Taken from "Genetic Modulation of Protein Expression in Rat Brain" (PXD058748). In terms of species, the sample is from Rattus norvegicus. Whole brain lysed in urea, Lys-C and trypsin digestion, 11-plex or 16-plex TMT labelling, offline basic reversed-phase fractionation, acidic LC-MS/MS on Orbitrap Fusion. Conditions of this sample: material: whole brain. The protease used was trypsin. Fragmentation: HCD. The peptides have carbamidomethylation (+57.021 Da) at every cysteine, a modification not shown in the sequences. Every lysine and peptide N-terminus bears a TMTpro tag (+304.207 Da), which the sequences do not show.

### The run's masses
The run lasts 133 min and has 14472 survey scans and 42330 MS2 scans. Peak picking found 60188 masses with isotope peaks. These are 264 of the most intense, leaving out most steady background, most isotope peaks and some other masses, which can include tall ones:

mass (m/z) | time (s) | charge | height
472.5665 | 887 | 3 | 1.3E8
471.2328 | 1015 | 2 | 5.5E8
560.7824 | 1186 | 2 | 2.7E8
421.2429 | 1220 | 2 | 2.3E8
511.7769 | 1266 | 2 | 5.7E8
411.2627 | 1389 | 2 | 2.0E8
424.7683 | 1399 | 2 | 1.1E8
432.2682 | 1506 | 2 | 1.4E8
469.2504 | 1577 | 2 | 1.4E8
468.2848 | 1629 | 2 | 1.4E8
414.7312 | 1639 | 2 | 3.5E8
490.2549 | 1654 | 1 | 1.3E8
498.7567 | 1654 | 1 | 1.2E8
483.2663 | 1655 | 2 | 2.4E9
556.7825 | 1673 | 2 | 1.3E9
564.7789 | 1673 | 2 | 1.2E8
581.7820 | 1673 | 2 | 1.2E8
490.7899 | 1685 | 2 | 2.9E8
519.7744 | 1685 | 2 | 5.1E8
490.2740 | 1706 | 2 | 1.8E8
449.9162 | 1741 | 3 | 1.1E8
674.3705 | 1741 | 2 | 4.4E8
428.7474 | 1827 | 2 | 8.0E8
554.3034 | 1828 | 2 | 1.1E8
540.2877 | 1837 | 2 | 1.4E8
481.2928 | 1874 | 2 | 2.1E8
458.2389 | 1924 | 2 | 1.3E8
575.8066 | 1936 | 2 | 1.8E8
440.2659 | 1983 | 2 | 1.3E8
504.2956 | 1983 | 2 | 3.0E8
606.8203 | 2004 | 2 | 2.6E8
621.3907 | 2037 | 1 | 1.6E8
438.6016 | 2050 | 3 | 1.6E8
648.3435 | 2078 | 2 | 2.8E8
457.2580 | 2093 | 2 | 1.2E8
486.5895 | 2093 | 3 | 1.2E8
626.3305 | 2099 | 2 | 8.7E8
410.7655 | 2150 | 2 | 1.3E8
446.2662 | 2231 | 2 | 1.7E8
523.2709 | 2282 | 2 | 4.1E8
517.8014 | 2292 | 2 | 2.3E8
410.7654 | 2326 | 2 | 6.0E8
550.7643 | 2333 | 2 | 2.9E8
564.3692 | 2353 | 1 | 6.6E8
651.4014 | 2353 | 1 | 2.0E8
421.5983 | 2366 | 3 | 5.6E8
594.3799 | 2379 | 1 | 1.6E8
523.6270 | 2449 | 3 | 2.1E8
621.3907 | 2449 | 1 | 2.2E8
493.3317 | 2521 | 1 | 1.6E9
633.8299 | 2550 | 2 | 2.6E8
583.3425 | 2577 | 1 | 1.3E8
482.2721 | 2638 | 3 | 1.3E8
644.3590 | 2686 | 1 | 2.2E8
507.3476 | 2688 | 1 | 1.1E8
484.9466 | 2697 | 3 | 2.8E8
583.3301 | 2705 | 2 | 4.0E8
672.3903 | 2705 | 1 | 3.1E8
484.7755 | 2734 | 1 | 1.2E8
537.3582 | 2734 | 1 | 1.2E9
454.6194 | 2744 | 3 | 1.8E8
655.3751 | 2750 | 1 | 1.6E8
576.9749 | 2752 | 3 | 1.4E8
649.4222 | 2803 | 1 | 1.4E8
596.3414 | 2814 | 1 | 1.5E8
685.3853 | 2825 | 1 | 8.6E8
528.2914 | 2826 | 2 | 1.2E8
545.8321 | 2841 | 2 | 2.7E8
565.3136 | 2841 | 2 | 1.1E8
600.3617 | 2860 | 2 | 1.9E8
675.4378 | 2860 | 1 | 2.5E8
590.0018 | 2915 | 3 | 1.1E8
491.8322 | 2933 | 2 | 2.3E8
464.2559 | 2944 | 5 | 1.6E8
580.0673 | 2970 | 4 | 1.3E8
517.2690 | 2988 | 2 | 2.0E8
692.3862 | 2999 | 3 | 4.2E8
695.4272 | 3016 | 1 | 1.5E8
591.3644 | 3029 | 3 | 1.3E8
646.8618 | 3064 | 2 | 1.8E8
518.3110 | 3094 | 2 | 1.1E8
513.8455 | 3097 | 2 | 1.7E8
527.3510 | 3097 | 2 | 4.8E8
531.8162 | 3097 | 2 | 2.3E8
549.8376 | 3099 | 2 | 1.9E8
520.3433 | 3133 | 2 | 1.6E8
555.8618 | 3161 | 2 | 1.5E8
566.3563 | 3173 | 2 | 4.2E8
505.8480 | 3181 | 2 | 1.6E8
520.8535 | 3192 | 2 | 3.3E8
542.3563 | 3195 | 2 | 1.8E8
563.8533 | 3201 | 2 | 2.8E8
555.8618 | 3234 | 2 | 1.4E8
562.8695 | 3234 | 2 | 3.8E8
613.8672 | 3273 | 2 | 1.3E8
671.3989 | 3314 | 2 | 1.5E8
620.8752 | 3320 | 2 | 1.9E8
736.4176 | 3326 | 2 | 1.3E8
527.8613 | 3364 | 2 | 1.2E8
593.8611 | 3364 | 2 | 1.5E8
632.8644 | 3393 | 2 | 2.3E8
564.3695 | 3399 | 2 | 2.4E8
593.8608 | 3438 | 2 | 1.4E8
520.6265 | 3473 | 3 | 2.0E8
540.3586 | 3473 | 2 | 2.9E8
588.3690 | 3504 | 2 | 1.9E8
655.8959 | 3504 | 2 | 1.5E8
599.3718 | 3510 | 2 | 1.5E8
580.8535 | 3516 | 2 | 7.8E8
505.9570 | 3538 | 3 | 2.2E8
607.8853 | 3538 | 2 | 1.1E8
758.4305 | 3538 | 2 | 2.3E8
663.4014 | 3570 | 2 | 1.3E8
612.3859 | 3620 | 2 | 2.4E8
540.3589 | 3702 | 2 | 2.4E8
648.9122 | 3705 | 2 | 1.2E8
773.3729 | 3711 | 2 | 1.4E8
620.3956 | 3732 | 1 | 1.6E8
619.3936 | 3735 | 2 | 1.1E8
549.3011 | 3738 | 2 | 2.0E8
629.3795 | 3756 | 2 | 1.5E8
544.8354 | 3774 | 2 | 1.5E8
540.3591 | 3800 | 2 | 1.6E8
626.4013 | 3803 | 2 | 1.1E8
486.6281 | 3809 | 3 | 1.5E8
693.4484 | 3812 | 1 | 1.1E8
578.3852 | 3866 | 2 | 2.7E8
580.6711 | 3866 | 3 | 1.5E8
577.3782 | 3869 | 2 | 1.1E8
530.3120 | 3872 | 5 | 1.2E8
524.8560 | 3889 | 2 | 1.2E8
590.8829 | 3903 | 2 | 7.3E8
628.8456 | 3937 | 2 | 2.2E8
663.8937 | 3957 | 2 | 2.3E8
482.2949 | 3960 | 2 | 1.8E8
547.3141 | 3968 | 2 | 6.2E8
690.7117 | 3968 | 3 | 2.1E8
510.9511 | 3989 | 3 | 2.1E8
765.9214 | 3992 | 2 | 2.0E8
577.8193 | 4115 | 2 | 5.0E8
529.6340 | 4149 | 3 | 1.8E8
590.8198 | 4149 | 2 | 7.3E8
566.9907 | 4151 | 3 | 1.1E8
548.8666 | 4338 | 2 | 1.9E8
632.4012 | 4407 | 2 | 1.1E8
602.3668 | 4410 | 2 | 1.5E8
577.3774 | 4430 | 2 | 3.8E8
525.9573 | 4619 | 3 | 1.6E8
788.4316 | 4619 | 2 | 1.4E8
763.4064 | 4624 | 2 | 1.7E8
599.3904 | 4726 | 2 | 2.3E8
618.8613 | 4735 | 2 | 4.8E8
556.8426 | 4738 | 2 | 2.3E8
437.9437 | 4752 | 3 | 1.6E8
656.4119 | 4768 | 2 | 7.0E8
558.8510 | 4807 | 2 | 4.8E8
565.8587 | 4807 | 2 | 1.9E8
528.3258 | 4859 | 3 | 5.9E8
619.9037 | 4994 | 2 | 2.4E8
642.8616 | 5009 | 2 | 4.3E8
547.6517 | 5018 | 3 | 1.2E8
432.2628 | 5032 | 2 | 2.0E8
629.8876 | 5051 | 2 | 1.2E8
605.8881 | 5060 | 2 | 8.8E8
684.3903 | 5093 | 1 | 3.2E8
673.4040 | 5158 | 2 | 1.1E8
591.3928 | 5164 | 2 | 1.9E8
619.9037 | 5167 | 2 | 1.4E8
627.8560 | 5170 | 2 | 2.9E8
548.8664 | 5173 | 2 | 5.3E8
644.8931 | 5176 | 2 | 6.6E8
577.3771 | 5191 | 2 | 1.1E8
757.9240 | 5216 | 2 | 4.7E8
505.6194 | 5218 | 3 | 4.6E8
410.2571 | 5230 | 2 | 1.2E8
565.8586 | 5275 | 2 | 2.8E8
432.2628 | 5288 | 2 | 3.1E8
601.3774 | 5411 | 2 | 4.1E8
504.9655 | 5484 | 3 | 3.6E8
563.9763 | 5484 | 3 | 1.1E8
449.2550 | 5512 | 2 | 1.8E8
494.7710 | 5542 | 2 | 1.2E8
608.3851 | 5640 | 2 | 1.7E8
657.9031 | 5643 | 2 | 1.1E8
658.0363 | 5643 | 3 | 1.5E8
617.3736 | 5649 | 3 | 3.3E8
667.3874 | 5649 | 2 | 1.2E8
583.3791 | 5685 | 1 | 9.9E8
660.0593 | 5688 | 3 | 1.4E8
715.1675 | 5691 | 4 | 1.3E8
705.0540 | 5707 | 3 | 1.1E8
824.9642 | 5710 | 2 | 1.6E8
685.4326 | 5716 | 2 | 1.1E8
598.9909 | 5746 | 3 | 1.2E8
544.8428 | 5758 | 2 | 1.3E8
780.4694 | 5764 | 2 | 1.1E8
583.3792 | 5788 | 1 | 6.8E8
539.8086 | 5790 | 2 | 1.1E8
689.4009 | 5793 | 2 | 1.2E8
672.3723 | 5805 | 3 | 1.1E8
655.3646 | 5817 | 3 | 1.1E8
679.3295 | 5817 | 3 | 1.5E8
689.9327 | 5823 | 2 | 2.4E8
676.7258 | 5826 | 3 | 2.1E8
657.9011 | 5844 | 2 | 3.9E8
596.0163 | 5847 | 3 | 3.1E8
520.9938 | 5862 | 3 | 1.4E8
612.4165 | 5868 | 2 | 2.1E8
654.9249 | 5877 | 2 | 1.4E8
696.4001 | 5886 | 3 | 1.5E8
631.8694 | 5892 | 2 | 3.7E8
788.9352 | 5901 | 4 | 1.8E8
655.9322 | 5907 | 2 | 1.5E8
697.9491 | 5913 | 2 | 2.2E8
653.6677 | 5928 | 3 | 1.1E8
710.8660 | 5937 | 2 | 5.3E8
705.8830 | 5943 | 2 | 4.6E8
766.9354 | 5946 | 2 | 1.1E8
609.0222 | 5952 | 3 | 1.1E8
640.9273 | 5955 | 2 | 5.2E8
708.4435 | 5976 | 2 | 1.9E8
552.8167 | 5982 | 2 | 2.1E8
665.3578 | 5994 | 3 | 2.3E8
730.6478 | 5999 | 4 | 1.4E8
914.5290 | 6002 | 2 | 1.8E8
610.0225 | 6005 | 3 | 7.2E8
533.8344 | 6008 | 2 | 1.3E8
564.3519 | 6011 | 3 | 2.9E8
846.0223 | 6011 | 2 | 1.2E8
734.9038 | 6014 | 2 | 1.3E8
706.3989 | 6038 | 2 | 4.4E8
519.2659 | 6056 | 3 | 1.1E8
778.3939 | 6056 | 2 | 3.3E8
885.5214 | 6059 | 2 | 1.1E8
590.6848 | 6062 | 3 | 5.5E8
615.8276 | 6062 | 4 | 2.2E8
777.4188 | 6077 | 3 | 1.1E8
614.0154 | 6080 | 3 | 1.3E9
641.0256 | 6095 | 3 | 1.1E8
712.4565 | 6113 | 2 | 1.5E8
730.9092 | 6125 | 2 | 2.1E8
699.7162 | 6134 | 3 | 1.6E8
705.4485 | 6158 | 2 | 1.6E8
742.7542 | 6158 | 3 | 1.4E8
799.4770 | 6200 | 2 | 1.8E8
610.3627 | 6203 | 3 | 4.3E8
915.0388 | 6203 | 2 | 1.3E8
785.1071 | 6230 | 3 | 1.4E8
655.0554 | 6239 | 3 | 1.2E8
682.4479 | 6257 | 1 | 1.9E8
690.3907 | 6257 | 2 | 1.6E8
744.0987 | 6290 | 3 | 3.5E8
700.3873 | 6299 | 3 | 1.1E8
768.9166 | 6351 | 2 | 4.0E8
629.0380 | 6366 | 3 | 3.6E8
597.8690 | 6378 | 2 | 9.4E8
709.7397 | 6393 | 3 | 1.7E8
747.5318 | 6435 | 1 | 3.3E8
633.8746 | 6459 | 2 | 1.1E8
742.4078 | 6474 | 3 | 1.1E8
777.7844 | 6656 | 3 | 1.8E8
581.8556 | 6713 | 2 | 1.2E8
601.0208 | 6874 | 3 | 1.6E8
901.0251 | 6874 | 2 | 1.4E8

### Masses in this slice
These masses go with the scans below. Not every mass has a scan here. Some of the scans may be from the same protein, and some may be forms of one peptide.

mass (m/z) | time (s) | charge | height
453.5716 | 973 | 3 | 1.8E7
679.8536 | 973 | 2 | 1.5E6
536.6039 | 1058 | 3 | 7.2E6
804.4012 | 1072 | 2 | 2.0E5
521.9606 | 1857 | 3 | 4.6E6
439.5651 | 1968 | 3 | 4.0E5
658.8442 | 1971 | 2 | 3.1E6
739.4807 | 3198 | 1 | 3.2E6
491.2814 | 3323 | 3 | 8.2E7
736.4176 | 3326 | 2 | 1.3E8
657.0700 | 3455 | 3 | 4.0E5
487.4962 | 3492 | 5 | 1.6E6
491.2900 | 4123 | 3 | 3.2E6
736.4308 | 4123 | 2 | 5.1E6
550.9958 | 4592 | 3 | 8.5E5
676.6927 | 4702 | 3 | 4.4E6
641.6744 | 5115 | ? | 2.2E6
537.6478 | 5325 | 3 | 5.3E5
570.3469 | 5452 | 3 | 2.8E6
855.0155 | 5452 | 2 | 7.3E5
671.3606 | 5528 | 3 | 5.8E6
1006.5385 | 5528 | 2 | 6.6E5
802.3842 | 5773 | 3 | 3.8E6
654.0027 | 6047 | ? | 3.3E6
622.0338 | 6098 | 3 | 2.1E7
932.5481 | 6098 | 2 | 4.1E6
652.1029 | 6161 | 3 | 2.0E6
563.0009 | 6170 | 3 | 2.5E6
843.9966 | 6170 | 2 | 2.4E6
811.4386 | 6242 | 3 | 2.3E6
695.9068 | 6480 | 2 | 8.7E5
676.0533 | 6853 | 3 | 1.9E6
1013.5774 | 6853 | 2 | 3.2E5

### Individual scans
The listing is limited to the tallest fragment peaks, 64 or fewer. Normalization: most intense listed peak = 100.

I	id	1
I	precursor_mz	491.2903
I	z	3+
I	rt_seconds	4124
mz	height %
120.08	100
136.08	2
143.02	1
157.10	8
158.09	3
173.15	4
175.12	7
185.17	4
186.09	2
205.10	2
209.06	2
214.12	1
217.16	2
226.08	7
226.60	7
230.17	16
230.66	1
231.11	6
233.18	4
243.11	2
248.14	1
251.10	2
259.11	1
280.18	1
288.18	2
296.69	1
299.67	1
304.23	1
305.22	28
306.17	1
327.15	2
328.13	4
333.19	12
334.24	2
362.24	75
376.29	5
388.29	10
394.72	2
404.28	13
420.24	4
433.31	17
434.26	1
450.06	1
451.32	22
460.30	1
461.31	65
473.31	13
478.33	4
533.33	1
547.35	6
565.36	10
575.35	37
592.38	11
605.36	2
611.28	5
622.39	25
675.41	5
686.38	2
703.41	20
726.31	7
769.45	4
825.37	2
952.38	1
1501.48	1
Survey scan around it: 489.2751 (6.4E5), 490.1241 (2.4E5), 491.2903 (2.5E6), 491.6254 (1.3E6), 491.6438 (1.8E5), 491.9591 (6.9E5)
Plausible peptides: {"GVNQFGNK": "99%"}
Ion assignments:
- y1 +K, 451.32
- y2 +N, 565.36
- y3 +G, 622.39
- y4 +F, 769.45
- b1 +G, 362.24
- b2 +V, 461.31
- b3 +N, 575.35
- b4 +Q, 703.41
- y3-NH3, 605.36
- b4-NH3, 686.38
- a1, 334.24
- a2, 433.31
- a3, 547.35
- a4, 675.41
- FG internal, 205.10
- VN internal, 214.12
- NQ internal, 243.11
- F immonium, 120.08
- cleaved tag, 305.22

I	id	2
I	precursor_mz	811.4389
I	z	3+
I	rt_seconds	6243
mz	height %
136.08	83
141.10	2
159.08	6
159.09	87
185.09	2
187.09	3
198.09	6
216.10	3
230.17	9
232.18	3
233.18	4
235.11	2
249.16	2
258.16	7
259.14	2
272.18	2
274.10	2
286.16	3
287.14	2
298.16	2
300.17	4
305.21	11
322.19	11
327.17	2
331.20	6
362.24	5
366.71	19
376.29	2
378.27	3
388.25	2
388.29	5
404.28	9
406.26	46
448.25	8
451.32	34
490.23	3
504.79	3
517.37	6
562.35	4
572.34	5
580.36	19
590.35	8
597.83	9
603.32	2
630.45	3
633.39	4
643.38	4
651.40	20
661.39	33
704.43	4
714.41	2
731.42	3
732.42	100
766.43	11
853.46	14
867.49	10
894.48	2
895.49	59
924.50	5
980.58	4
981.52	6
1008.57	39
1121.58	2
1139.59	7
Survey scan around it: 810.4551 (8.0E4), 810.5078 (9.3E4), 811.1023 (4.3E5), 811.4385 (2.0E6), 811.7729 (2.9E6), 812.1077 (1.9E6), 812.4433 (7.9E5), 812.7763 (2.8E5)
Plausible peptides: {"TPSAAYLWVGTGASDAEK": "99%"}
Ion assignments:
- y1 +K, 451.32
- y2 +E, 580.36
- y3 +A, 651.40
- y4 +D, 766.43
- y5 +S, 853.46
- y6 +A, 924.50
- y7 +G, 981.52
- y9 +GT, 1139.59
- b1 +T, 406.26
- b3 +PS, 590.35
- b4 +A, 661.39
- b5 +A, 732.42
- b6 +Y, 895.49
- b7 +L, 1008.57
- y3-H2O, 633.39
- y9-H2O, 1121.58
- b3-H2O, 572.34
- b4-H2O, 643.38
- b5-H2O, 714.41
- a1, 378.27
- a3, 562.35
- a5, 704.43
- a6, 867.49
- a7, 980.58
- SA internal, 159.08
- PS internal, 185.09
- GTG-H2O internal, 198.09
- GTG internal, 216.10
- AY internal, 235.11
- WV-CO internal, 258.16
- LW-CO internal, 272.18
- ASD internal, 274.10
- WV internal, 286.16
- GTGA internal, 287.14
- LW internal, 300.17
- PSAA internal, 327.17
- PSAAY internal, 490.23
- PSAAYL internal, 603.32
- Y immonium, 136.08
- W immonium, 159.09
- cleaved tag, 305.21

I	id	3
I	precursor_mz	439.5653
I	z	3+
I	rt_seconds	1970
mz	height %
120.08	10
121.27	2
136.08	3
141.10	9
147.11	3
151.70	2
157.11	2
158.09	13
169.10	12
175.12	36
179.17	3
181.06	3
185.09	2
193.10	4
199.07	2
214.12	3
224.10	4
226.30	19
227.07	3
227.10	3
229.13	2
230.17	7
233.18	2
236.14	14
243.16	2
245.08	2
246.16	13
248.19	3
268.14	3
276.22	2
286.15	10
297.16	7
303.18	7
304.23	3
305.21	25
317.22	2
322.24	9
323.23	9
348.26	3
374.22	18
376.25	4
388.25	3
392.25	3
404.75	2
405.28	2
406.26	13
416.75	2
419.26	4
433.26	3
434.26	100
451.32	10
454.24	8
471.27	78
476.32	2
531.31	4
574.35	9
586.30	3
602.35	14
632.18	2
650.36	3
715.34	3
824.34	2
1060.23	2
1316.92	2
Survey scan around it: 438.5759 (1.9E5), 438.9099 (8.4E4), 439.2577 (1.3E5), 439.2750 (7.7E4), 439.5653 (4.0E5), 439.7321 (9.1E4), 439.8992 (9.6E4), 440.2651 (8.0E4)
Plausible peptides: {"EPAEDPAQR": "99%"}
Ion assignments:
- y1 +R, 175.12
- y2 +Q, 303.18
- y3 +A, 374.22
- y4 +P, 471.27
- y4++, 236.14
- y5 +D, 586.30
- y6 +E, 715.34
- b1 +E, 434.26
- b2 +P, 531.31
- b3 +A, 602.35
- y1-H2O, 157.11
- y1-NH3, 158.09
- y2-NH3, 286.15
- y4-NH3, 454.24
- a1, 406.26
- a3, 574.35
- PA-CO internal, 141.10
- PA internal, 169.10
- ED-H2O internal, 227.07
- ED internal, 245.08
- PAQ internal, 297.16
- cleaved tag, 305.21

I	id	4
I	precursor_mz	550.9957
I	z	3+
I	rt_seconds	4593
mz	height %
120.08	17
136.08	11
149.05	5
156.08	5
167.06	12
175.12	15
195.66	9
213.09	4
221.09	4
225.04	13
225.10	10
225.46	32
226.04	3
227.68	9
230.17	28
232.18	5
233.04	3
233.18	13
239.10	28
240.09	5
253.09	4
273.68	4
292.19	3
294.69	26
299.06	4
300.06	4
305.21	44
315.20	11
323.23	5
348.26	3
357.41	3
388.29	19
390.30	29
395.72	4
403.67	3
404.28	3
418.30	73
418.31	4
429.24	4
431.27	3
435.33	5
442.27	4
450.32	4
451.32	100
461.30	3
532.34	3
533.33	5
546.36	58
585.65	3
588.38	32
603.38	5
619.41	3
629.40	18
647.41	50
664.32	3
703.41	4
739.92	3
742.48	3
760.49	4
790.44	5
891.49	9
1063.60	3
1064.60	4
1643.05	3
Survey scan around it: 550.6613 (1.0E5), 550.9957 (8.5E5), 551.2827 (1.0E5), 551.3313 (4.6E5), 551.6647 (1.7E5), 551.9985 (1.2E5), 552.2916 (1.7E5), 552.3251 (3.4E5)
Plausible peptides: {"IQTLTSDHK": "99%"}
Ion assignments:
- y1 +K, 451.32
- y2 +H, 588.38
- y2++, 294.69
- y3 +D, 703.41
- y4 +S, 790.44
- y4++, 395.72
- y5 +T, 891.49
- b1 +I, 418.30
- b2 +Q, 546.36
- b3 +T, 647.41
- b4 +L, 760.49
- b7 +TSD, 1063.60
- b3-H2O, 629.40
- b4-H2O, 742.48
- a1, 390.30
- a3, 619.41
- DH-CO internal, 225.10
- DH internal, 253.09
- cleaved tag, 305.21
- b7 isotope, 1064.60

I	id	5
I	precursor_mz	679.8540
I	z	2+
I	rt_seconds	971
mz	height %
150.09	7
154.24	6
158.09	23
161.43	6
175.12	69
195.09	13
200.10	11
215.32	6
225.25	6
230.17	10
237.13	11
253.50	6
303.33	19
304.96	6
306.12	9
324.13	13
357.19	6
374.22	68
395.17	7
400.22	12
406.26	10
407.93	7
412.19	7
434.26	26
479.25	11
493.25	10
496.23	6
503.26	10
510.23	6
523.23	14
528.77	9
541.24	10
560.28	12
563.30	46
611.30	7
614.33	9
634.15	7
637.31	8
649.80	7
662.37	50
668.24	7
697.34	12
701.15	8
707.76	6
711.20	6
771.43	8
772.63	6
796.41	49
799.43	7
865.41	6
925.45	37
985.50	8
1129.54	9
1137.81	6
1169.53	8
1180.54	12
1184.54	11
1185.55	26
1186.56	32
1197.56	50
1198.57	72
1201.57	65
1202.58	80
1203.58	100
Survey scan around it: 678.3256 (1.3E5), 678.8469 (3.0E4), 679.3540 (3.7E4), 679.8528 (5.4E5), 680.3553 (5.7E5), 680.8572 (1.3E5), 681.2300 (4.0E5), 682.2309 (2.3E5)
Plausible peptides: {"EEVHGEAQR": "99%"}
Ion assignments:
- y1 +R, 175.12
- y3 +AQ, 374.22
- y4 +E, 503.26
- y5 +G, 560.28
- y6 +H, 697.34
- y7 +V, 796.41
- y8 +E, 925.45
- b1 +E, 434.26
- b2 +E, 563.30
- b3 +V, 662.37
- b4 +H, 799.43
- b4++, 400.22
- b6 +GE, 985.50
- b6++, 493.25
- b7++ +A, 528.77
- y1-NH3, 158.09
- y3-NH3, 357.19
- a1, 406.26
- a4, 771.43
- HGE-H2O internal, 306.12
- HGE internal, 324.13
- HGEA internal, 395.17

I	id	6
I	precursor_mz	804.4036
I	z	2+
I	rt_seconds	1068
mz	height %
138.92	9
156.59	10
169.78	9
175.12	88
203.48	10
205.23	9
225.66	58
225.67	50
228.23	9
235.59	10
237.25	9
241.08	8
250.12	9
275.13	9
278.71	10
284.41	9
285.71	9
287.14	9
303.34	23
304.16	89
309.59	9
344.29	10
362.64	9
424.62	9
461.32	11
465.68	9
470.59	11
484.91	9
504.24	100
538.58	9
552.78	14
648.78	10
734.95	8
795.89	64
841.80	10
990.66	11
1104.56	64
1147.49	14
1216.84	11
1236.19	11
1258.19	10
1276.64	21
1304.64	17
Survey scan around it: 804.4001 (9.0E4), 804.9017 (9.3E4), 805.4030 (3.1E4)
Plausible peptides: {"RAQEEADAEER": "90%"}
Ion assignments:
- y1 +R, 175.12
- y2 +E, 304.16
- y4 +AE, 504.24
- y10, 1147.49
- b1 +R, 461.32
- b7, 1104.56
- b7++, 552.78
- b9 +AE, 1304.64
- y2-NH3, 287.14
- a9, 1276.64
- precursor-NH3++, 795.89

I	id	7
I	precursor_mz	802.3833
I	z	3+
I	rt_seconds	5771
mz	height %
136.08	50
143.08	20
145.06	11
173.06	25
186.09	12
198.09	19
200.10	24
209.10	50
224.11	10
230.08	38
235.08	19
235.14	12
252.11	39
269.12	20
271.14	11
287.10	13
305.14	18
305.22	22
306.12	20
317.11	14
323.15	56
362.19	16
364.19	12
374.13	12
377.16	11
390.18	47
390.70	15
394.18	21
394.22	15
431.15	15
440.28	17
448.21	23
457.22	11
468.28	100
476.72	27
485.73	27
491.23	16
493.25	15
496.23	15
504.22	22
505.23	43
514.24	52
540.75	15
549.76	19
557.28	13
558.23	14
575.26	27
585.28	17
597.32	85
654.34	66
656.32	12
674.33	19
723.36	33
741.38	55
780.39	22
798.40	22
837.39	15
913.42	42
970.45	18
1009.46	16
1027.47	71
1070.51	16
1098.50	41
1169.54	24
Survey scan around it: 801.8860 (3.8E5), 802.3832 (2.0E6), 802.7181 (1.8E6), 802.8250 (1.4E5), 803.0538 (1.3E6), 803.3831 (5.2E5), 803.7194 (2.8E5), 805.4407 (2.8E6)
Plausible peptides: {"YEGSGDGGAAAQSLYVANHAY": "99%"}
Ion assignments:
- y3 +HAY, 390.18
- y4 +N, 504.22
- y5 +A, 575.26
- y6 +V, 674.33
- y7 +Y, 837.39
- b1 +Y, 468.28
- b2 +E, 597.32
- b3 +G, 654.34
- b4 +S, 741.38
- b5 +G, 798.40
- b6 +D, 913.42
- b7 +G, 970.45
- b8 +G, 1027.47
- b9 +A, 1098.50
- b10 +A, 1169.54
- y5-NH3, 558.23
- b4-H2O, 723.36
- b5-H2O, 780.39
- b8-H2O, 1009.46
- a1, 440.28
- a9, 1070.51
- AA internal, 143.08
- GS internal, 145.06
- GD internal, 173.06
- AN internal, 186.09
- AQ internal, 200.10
- HA internal, 209.10
- NH-CO internal, 224.11
- GDG internal, 230.08
- NH internal, 252.11
- AAQ internal, 271.14
- GDGG internal, 287.10
- GSGD internal, 317.11
- ANH internal, 323.15
- SLY internal, 364.19
- ANHA internal, 394.18
- Y immonium, 136.08
- cleaved tag, 305.22

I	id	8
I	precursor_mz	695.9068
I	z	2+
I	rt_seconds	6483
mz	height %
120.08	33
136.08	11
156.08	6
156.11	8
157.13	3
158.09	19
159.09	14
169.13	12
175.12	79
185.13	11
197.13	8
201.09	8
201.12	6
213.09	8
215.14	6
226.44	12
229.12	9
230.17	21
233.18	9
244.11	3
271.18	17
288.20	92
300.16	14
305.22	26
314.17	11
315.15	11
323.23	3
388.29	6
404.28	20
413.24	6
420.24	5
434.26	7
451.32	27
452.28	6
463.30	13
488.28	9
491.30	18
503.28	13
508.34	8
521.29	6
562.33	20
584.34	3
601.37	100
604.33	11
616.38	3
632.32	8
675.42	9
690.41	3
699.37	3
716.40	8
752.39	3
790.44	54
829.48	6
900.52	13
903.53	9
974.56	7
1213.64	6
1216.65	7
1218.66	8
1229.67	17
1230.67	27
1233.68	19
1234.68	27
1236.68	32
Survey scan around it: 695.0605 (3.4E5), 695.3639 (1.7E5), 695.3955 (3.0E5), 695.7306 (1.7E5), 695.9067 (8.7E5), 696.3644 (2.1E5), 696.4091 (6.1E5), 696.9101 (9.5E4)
Plausible peptides: {"GLEWIAEIR": "65%"}
Ion assignments:
- y1 +R, 175.12
- y2 +I, 288.20
- y4 +AE, 488.28
- y5 +I, 601.37
- b4, 790.44
- b5 +I, 903.53
- b6 +A, 974.56
- y1-NH3, 158.09
- y2-NH3, 271.18
- y5-NH3, 584.34
- IAE internal, 314.17
- W immonium, 159.09
- cleaved tag, 305.22

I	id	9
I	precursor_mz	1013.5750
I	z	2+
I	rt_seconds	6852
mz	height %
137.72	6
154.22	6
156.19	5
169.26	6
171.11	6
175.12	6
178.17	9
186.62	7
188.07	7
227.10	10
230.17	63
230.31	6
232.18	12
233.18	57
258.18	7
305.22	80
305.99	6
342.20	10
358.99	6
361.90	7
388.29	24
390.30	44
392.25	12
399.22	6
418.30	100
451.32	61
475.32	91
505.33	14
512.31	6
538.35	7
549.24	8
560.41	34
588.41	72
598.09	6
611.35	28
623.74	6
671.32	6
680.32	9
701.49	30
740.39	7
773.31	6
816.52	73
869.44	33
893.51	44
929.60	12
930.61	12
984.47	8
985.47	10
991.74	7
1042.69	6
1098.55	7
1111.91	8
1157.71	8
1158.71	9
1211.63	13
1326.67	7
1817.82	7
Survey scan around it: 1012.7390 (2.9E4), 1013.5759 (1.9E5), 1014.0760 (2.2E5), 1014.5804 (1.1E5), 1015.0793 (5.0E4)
Plausible peptides: {"LGILDLLDEECK": "99%"}
Ion assignments:
- y1 +K, 451.32
- y2 +C, 611.35
- y3 +E, 740.39
- y4 +E, 869.44
- y5 +D, 984.47
- b1 +L, 418.30
- b2 +G, 475.32
- b3 +I, 588.41
- b4 +L, 701.49
- b5 +D, 816.52
- b6 +L, 929.60
- b7 +L, 1042.69
- b8 +D, 1157.71
- a1, 390.30
- a3, 560.41
- GI internal, 171.11
- ILD internal, 342.20
- GILD internal, 399.22
- cleaved tag, 305.22
- b6 isotope, 930.61
- b8 isotope, 1158.71

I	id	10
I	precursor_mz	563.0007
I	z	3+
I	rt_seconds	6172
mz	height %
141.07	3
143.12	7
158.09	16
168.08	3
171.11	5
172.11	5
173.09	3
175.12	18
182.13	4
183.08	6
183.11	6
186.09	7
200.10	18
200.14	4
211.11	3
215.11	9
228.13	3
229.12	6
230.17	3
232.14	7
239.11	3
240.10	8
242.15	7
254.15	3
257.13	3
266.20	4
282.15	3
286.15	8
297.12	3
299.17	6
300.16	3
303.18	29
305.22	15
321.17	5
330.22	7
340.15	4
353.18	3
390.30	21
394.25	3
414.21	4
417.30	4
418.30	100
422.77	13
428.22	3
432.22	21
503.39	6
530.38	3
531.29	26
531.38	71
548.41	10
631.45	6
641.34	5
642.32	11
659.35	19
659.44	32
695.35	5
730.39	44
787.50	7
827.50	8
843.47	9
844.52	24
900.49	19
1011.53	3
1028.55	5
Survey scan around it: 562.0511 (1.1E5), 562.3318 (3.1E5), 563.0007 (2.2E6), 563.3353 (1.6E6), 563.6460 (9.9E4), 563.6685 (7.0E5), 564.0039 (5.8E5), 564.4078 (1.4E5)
Plausible peptides: {"LLQQGLAQVEAGR": "99%"}
Ion assignments:
- y1 +R, 175.12
- y2 +G, 232.14
- y3 +A, 303.18
- y4 +E, 432.22
- y5 +V, 531.29
- y6 +Q, 659.35
- y7 +A, 730.39
- y8 +L, 843.47
- y9 +G, 900.49
- y10 +Q, 1028.55
- b1 +L, 418.30
- b2 +L, 531.38
- b3 +Q, 659.44
- b4 +Q, 787.50
- b5 +G, 844.52
- y1-NH3, 158.09
- y2-NH3, 215.11
- y3-NH3, 286.15
- y4-H2O, 414.21
- y6-H2O, 641.34
- y6-NH3, 642.32
- y6-H2O++, 321.17
- y10-NH3, 1011.53
- b5-NH3, 827.50
- a1, 390.30
- a2, 503.39
- a3, 631.45
- GL-CO internal, 143.12
- GL internal, 171.11
- AQ-CO internal, 172.11
- QG internal, 186.09
- AQ internal, 200.10
- QV-CO internal, 200.14
- VE-H2O internal, 211.11
- QV internal, 228.13
- VE internal, 229.12
- LQ internal, 242.15
- QQ internal, 257.13
- VEA-H2O internal, 282.15
- QGL internal, 299.17
- VEA internal, 300.16
- AQVE internal, 428.22
- cleaved tag, 305.22

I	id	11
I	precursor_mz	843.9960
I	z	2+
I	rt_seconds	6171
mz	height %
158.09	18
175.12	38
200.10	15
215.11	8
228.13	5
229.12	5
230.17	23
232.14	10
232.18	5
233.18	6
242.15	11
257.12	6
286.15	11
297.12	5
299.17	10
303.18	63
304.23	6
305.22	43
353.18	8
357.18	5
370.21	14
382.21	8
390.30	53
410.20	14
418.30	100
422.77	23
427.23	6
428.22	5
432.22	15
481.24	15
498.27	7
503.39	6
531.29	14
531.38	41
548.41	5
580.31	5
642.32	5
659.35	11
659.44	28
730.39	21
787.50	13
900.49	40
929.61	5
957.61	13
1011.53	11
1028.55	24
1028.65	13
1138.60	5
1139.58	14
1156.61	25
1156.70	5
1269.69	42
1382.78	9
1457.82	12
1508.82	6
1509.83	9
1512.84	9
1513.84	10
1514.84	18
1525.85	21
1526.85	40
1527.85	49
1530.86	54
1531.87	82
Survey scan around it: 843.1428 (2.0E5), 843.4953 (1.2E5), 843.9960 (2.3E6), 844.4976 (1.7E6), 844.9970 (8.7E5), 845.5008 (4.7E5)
Same neutral mass as scan 10, in a different charge state and at about the same time. Shared peaks include that scan's y2, y3, y4, y5, y6, y7, y9 and y10.
Plausible peptides: {"LLQQGLAQVEAGR": "99%"}
Ion assignments:
- y1 +R, 175.12
- y2 +G, 232.14
- y3 +A, 303.18
- y4 +E, 432.22
- y5 +V, 531.29
- y6 +Q, 659.35
- y7 +A, 730.39
- y9 +GL, 900.49
- y10 +Q, 1028.55
- y11 +Q, 1156.61
- y12 +L, 1269.69
- b1 +L, 418.30
- b2 +L, 531.38
- b3 +Q, 659.44
- b4 +Q, 787.50
- b6 +GL, 957.61
- b7 +A, 1028.65
- b8 +Q, 1156.70
- y1-NH3, 158.09
- y2-NH3, 215.11
- y3-NH3, 286.15
- y6-NH3, 642.32
- y10-NH3, 1011.53
- y11-H2O, 1138.60
- y11-NH3, 1139.58
- a1, 390.30
- a2, 503.39
- a6, 929.61
- AQ internal, 200.10
- QV internal, 228.13
- VE internal, 229.12
- LQ internal, 242.15
- QQ internal, 257.12
- QGL internal, 299.17
- QVE internal, 357.18
- LQQ internal, 370.21
- LQQG internal, 427.23
- AQVE internal, 428.22
- cleaved tag, 305.22

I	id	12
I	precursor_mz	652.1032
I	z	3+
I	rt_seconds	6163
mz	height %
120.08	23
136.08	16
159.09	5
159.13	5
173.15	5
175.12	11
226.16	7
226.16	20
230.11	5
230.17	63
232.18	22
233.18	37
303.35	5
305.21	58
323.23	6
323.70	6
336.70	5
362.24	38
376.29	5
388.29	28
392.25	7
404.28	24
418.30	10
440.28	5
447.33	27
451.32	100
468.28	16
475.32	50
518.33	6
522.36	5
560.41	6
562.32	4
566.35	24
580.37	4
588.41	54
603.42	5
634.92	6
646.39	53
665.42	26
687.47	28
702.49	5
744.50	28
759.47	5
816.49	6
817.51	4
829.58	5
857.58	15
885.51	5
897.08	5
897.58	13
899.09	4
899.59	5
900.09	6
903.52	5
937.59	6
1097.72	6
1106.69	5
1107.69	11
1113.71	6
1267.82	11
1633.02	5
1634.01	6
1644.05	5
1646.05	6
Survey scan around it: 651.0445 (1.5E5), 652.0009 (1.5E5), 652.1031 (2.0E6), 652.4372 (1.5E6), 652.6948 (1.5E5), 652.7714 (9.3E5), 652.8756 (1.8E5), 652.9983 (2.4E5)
Plausible peptides: {"GILVGIKVDK": "99%"}
Ion assignments:
- y1 +K, 451.32
- y1++, 226.16
- y2 +D, 566.35
- y3 +V, 665.42
- y4 +K, 1097.72
- y6 +GI, 1267.82
- b1 +G, 362.24
- b2 +I, 475.32
- b3 +L, 588.41
- b4 +V, 687.47
- b5 +G, 744.50
- b6 +I, 857.58
- a2, 447.33
- a3, 560.41
- a6, 829.58
- GIK internal, 603.42
- VGIK internal, 702.49
- cleaved tag, 305.21

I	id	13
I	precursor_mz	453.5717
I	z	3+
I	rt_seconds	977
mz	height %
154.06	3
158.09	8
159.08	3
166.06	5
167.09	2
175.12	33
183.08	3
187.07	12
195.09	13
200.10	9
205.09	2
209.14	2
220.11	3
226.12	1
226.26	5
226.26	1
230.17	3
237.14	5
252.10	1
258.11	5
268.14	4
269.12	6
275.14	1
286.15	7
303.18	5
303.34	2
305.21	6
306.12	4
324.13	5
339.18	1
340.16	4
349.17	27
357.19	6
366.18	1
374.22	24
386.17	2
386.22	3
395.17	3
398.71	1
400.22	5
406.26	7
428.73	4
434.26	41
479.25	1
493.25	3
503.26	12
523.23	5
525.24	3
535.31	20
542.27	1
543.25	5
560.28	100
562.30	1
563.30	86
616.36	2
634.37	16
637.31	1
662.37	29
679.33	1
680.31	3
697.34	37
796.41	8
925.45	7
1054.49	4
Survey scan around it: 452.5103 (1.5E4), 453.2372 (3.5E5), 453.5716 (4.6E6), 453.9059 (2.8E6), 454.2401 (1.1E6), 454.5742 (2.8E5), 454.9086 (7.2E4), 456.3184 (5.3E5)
Same neutral mass as scan 5, at another charge and at about the same time. Recurring here: scan 5's b6++, y1, y3, y4, y5, y6, y7 and y8.
Plausible peptides: {"EEVHGEAQR": "99%"}
Ion assignments:
- y1 +R, 175.12
- y2 +Q, 303.18
- y3 +A, 374.22
- y4 +E, 503.26
- y5 +G, 560.28
- y6 +H, 697.34
- y6++, 349.17
- y7 +V, 796.41
- y7++, 398.71
- y8 +E, 925.45
- b1 +E, 434.26
- b2 +E, 563.30
- b3 +V, 662.37
- b4++ +H, 400.22
- b5++ +G, 428.73
- b6++ +E, 493.25
- y1-NH3, 158.09
- y2-NH3, 286.15
- y3-NH3, 357.19
- y5-H2O, 542.27
- y5-NH3, 543.25
- y6-H2O, 679.33
- y6-NH3, 680.31
- a1, 406.26
- a2, 535.31
- a3, 634.37
- GE-CO internal, 159.08
- HG-CO internal, 167.09
- GE internal, 187.07
- HG internal, 195.09
- AQ internal, 200.10
- VH-CO internal, 209.14
- VH internal, 237.14
- GEA internal, 258.11
- HGE-H2O internal, 306.12
- HGE internal, 324.13
- EVH internal, 366.18
- GEAQ internal, 386.17
- HGEA internal, 395.17
- cleaved tag, 305.21

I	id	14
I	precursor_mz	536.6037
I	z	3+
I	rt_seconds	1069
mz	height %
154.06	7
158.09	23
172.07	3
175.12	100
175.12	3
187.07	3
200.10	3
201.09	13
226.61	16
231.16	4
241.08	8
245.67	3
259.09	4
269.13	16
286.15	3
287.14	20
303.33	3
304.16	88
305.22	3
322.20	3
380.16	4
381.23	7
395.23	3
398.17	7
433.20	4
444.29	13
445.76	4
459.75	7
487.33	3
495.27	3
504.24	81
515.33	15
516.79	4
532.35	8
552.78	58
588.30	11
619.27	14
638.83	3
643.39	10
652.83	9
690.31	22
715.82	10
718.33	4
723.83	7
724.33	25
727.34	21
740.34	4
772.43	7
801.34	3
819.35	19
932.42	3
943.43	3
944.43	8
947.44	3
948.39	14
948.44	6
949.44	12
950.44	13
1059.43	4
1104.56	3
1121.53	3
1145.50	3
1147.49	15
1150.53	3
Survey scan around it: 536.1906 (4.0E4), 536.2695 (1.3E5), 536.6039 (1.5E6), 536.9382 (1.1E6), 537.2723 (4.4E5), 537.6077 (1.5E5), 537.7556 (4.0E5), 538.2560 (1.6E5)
The same neutral mass as scan 6, at another charge and at about the same time. Shared peaks include scan 6's b7, b7++, y1, y2, y4 and y10.
Plausible peptides: {"RAQEEADAEER": "99%"}
Ion assignments:
- y1 +R, 175.12
- y2 +E, 304.16
- y3 +E, 433.20
- y4 +A, 504.24
- y5 +D, 619.27
- y6 +A, 690.31
- y7 +E, 819.35
- y8 +E, 948.39
- y10 +AQ, 1147.49
- b1++ +R, 231.16
- b2 +A, 532.35
- b4++ +QE, 395.23
- b5++ +E, 459.75
- b6++ +A, 495.27
- b7 +D, 1104.56
- b7++, 552.78
- b8++ +A, 588.30
- b9++ +E, 652.83
- y1-NH3, 158.09
- y2-H2O, 286.15
- y2-NH3, 287.14
- y7-H2O, 801.34
- y9-NH3, 1059.43
- b2-NH3, 515.33
- b3-NH3, 643.39
- b3-NH3++, 322.20
- b4-NH3, 772.43
- AD internal, 187.07
- AQ internal, 200.10
- EA internal, 201.09
- EE-H2O internal, 241.08
- EE internal, 259.09
- cleaved tag, 305.22

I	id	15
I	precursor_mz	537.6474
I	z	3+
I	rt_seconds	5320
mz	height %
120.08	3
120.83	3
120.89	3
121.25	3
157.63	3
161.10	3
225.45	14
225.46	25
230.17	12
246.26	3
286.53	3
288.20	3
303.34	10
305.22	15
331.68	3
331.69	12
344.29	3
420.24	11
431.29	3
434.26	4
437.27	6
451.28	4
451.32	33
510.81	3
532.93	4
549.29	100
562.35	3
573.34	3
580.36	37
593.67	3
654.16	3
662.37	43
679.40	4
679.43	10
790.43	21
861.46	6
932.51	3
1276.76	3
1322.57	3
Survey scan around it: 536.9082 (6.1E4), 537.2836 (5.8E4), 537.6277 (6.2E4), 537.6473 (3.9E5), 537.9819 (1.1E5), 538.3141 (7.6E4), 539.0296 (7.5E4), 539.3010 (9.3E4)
Plausible peptides: {"EDLQAAVEK": "99%"}
Ion assignments:
- y1 +K, 451.32
- y2 +E, 580.36
- y3 +V, 679.43
- b1 +E, 434.26
- b2 +D, 549.29
- b3 +L, 662.37
- b4 +Q, 790.43
- b5 +A, 861.46
- b6 +A, 932.51
- y2-H2O, 562.35
- cleaved tag, 305.22

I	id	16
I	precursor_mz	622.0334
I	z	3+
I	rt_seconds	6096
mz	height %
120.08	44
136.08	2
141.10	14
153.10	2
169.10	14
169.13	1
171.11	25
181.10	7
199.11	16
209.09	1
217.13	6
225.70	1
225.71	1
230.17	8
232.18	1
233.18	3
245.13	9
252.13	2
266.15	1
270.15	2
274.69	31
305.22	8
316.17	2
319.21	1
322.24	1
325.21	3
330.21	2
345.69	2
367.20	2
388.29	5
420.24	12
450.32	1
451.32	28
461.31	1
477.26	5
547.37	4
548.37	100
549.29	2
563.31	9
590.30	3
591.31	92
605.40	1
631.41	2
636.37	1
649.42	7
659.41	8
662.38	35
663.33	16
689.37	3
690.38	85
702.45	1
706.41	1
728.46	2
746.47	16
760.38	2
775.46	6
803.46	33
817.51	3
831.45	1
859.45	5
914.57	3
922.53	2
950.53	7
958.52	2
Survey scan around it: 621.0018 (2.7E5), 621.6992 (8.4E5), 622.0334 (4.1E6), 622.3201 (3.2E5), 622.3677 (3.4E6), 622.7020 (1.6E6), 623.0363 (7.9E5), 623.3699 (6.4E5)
Plausible peptides: {"DGNVIFPAPTPK": "99%"}
Ion assignments:
- y1 +K, 451.32
- y2 +P, 548.37
- y2++, 274.69
- y3 +T, 649.42
- y3++, 325.21
- y4 +P, 746.47
- y5 +A, 817.51
- y6 +P, 914.57
- b1 +D, 420.24
- b2 +G, 477.26
- b3 +N, 591.31
- b4 +V, 690.38
- b5 +I, 803.46
- b6 +F, 950.53
- y3-H2O, 631.41
- y4-H2O, 728.46
- a3, 563.31
- a4, 662.38
- a5, 775.46
- a6, 922.53
- PA-CO internal, 141.10
- PA internal, 169.10
- PT-CO internal, 171.11
- PT-H2O internal, 181.10
- PT internal, 199.11
- FP-CO internal, 217.13
- FP internal, 245.13
- APT-H2O internal, 252.13
- PAP internal, 266.15
- APT internal, 270.15
- FPA internal, 316.17
- PAPT internal, 367.20
- F immonium, 120.08
- cleaved tag, 305.22

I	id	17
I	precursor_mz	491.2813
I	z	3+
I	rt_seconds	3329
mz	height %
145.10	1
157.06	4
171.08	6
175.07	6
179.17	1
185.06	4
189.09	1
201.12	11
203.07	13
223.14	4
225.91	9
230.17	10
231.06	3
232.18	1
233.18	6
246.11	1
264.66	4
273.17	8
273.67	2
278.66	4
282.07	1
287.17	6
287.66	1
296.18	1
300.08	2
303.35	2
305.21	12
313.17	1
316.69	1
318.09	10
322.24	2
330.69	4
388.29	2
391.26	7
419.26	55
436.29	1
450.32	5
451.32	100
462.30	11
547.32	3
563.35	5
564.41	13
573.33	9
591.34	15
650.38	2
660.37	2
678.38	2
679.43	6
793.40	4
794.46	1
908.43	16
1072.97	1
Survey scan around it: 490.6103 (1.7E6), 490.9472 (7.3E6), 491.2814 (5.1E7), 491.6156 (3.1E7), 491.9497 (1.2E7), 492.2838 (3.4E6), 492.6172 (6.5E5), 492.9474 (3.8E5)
Plausible peptides: {"NATSDDIK": "99%"}
Ion assignments:
- y1 +K, 451.32
- y2 +I, 564.41
- y3 +D, 679.43
- y4 +D, 794.46
- b1 +N, 419.26
- b3 +AT, 591.34
- b4 +S, 678.38
- b5 +D, 793.40
- b6 +D, 908.43
- b3-H2O, 573.33
- b4-H2O, 660.37
- a1, 391.26
- a2, 462.30
- a3, 563.35
- a4, 650.38
- TS-H2O internal, 171.08
- SD-CO internal, 175.07
- SD-H2O internal, 185.06
- TS internal, 189.09
- SD internal, 203.07
- DD internal, 231.06
- SDD-H2O internal, 300.08
- SDD internal, 318.09
- cleaved tag, 305.21

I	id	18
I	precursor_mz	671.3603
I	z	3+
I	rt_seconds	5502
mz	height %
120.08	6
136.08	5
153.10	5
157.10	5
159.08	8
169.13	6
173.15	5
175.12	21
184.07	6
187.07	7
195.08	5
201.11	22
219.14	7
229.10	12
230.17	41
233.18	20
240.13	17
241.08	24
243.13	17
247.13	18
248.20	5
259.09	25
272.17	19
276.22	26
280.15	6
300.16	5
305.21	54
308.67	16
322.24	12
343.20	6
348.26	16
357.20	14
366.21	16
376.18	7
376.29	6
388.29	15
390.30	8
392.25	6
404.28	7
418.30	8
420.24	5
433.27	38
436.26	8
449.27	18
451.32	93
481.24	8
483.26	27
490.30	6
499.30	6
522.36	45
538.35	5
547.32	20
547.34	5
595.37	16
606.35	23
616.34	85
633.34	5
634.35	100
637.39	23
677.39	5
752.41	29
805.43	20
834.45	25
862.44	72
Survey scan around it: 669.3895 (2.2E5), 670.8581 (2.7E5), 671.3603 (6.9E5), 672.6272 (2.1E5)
Plausible peptides: {"QGGSPMIEGVDDAK": "99%"}
Ion assignments:
- y1 +K, 451.32
- y2 +A, 522.36
- y3 +D, 637.39
- y4 +D, 752.41
- b1 +Q, 433.27
- b2 +G, 490.30
- b3 +G, 547.32
- b4 +S, 634.35
- b6 +PM, 862.44
- y5-NH3, 834.45
- b4-H2O, 616.34
- a4, 606.35
- GV internal, 157.10
- EG-CO internal, 159.08
- EG internal, 187.07
- PM-CO internal, 201.11
- PM internal, 229.10
- IE internal, 243.13
- IEG internal, 300.16
- cleaved tag, 305.21

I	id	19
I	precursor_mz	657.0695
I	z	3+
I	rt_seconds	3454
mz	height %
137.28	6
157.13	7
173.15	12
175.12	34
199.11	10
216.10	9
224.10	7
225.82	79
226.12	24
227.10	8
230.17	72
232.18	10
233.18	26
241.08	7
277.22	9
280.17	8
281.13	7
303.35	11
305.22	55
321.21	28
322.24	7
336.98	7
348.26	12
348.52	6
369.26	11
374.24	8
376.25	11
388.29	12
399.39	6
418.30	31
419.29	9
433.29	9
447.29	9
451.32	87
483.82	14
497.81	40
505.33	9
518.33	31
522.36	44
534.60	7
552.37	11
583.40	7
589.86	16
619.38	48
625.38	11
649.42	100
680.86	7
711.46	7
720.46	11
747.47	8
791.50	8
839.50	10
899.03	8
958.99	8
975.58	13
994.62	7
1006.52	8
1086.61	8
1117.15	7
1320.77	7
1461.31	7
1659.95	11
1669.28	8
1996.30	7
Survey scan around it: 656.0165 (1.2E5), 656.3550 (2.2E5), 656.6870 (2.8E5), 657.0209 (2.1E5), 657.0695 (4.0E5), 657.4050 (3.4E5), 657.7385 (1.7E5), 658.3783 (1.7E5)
Plausible peptides: {"KQEPSAAPTK": "99%"}
Ion assignments:
- y1 +K, 451.32
- y2 +T, 552.37
- y3 +P, 649.42
- y4 +A, 720.46
- y5 +A, 791.50
- y7 +PS, 975.58
- b1++ +K, 369.26
- b2++ +Q, 433.29
- b3 +E, 994.62
- b3++, 497.81
- b5++ +PS, 589.86
- b6++ +A, 625.38
- b7 +A, 1320.77
- y8-H2O, 1086.61
- cleaved tag, 305.22

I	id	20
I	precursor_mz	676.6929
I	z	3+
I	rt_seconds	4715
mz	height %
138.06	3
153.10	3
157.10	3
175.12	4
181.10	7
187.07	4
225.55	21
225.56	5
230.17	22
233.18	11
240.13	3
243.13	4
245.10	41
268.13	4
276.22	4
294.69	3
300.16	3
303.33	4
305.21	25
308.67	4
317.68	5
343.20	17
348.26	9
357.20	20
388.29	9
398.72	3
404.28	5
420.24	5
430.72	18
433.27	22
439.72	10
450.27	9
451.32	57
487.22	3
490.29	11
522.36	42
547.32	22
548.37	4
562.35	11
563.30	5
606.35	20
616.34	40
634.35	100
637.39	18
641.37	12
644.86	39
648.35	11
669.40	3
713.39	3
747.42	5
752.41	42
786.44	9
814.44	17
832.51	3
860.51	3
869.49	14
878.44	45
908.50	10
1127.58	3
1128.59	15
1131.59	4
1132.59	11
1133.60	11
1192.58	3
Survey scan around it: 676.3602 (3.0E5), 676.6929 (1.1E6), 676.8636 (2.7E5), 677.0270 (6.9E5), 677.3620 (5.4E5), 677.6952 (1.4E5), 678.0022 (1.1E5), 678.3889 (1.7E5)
Against scan 18, this peptide measures about 16.00 Da heavier. Shared peaks include scan 18's b1, b2, b3, b4, y1, y2, y3 and y4. Moved by the same mass: that scan's b6 to 878.44.
Plausible peptides: {"QGGSPM[Oxidation]IEGVDDAK": "99%"}
Ion assignments:
- y1 +K, 451.32
- y2 +A, 522.36
- y3 +D, 637.39
- y4 +D, 752.41
- y6 +GV, 908.50
- b1 +Q, 433.27
- b2 +G, 490.29
- b3 +G, 547.32
- b4 +S, 634.35
- b6 +PM[Oxidation], 878.44
- y8-NH3, 1133.60
- b4-H2O, 616.34
- b5-H2O, 713.39
- b6-CH4SO, 814.44
- a4, 606.35
- GV internal, 157.10
- EG internal, 187.07
- IE internal, 243.13
- PM[Oxidation] internal, 245.10
- IEG internal, 300.16
- PM[Oxidation]IE internal, 487.22
- cleaved tag, 305.21

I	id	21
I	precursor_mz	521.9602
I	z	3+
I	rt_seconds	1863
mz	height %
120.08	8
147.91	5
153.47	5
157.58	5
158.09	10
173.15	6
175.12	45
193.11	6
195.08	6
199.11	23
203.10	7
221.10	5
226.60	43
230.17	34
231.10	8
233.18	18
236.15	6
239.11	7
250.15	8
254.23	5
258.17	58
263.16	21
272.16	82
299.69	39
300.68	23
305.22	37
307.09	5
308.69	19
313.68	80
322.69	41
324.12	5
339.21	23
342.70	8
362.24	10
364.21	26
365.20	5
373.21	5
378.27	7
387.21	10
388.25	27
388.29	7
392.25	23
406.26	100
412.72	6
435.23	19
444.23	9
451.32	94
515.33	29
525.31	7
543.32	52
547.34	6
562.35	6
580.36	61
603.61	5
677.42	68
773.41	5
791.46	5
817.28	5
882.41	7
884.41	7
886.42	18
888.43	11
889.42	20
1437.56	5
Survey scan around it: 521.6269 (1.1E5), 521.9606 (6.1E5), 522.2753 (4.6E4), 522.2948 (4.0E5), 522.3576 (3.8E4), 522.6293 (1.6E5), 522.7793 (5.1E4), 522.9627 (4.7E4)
Plausible peptides: {"THTENPEK": "99%"}
Ion assignments:
- y1 +K, 451.32
- y2 +E, 580.36
- y3 +P, 677.42
- y3++, 339.21
- y4 +N, 791.46
- b1 +T, 406.26
- b2 +H, 543.32
- b2++, 272.16
- b3++ +T, 322.69
- b4 +E, 773.41
- b4++, 387.21
- b5++ +N, 444.23
- y2-H2O, 562.35
- b2-H2O, 525.31
- b2-H2O++, 263.16
- b3-H2O++, 313.68
- b5-H2O++, 435.23
- a1, 378.27
- a2, 515.33
- TE-CO internal, 203.10
- HT-H2O internal, 221.10
- TE internal, 231.10
- HT internal, 239.11
- cleaved tag, 305.22

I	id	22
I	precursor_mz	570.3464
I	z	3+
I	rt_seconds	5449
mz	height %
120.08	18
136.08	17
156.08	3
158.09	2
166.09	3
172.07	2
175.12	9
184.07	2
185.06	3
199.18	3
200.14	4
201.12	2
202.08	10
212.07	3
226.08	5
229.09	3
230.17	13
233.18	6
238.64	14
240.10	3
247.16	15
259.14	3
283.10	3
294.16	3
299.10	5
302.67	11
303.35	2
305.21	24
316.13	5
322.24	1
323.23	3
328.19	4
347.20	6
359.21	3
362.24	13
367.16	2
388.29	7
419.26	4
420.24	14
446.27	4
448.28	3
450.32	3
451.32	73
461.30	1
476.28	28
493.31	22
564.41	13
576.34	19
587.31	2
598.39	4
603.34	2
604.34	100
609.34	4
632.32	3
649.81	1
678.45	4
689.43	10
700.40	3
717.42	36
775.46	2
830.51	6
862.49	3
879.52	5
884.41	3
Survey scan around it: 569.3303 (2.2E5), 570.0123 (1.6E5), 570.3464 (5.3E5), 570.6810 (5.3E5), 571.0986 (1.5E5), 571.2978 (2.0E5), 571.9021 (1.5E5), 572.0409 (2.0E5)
Plausible peptides: {"GNQLISNNIK": "99%"}
Ion assignments:
- y1 +K, 451.32
- y2 +I, 564.41
- y3 +N, 678.45
- y5 +SN, 879.52
- b1 +G, 362.24
- b2 +N, 476.28
- b3 +Q, 604.34
- b4 +L, 717.42
- b5 +I, 830.51
- y4-NH3, 775.46
- y5-NH3, 862.49
- b3-NH3, 587.31
- b4-NH3, 700.40
- a2, 448.28
- a3, 576.34
- a4, 689.43
- SN-H2O internal, 184.07
- IS internal, 201.12
- SN internal, 202.08
- NN internal, 229.09
- SNN internal, 316.13
- cleaved tag, 305.21

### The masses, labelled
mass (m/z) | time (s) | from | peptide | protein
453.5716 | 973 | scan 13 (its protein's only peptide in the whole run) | EEVHGEAQR | Ecpas (rests on one peptide)
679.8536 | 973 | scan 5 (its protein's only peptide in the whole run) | EEVHGEAQR | Ecpas (rests on one peptide)
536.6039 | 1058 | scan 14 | RAQEEADAEER | Vgf
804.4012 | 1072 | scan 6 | RAQEEADAEER | Vgf
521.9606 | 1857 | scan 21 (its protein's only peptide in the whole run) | THTENPEK | Acbd3 (rests on one peptide)
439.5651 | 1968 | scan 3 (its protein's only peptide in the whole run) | EPAEDPAQR | Trmt1 (rests on one peptide)
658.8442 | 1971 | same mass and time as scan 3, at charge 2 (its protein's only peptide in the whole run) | EPAEDPAQR | Trmt1 (rests on one peptide)
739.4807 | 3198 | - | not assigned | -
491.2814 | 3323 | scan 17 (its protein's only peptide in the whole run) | NATSDDIK | Dnajc5 (rests on one peptide)
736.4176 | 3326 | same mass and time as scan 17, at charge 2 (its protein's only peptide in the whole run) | NATSDDIK | Dnajc5 (rests on one peptide)
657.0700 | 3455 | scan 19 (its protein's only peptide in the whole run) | KQEPSAAPTK | Ppp1r12b (rests on one peptide)
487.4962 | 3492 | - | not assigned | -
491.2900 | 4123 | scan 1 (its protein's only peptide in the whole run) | GVNQFGNK | Nudt21 (rests on one peptide)
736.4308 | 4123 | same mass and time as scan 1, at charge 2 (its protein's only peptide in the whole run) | GVNQFGNK | Nudt21 (rests on one peptide)
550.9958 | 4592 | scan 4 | IQTLTSDHK | Plcb4
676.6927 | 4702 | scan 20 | QGGSPM[Oxidation]IEGVDDAK | Myo5a
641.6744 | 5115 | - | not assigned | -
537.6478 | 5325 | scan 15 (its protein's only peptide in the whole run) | EDLQAAVEK | Jakmip1 (rests on one peptide)
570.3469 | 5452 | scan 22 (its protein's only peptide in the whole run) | GNQLISNNIK | Clcn6 (rests on one peptide)
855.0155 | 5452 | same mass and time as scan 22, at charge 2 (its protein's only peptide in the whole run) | GNQLISNNIK | Clcn6 (rests on one peptide)
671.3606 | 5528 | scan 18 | QGGSPMIEGVDDAK | Myo5a
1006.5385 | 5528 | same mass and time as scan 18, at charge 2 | QGGSPMIEGVDDAK | Myo5a
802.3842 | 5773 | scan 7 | YEGSGDGGAAAQSLYVANHAY | Aldoc
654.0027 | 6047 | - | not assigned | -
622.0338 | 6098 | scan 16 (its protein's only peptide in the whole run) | DGNVIFPAPTPK | Nnt (rests on one peptide)
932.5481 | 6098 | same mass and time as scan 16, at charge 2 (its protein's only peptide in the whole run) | DGNVIFPAPTPK | Nnt (rests on one peptide)
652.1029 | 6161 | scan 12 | GILVGIKVDK | Aldoc
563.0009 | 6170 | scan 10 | LLQQGLAQVEAGR | Vgf
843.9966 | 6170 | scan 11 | LLQQGLAQVEAGR | Vgf
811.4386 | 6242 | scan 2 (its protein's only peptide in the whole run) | TPSAAYLWVGTGASDAEK | Gsn (rests on one peptide)
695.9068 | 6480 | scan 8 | GLEWIAEIR (uncertain) | -
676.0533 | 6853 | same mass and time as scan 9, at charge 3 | LGILDLLDEECK | Myo5a (or a close relative)
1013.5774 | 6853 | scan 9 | LGILDLLDEECK | Myo5a (or a close relative)

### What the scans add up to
- Scans 6, 10, 11 and 14: 2 peptides of Neurosecretory protein VGF (Vgf, P20156). These scans cover residues 299-311 and 587-597 of its 617 residues.
- Scans 7 and 12: 2 peptides of Fructose-bisphosphate aldolase C (Aldoc, P09117). These scans cover residues 102-111 and 343-363 of its 363 residues.
- Scans 9, 18 and 20: 2 peptides of Unconventional myosin-Va (Myo5a, Q9QYF3). These scans cover residues 290-303 and 503-514 of its 1828 residues. 1 of the peptides could also come from a close relative.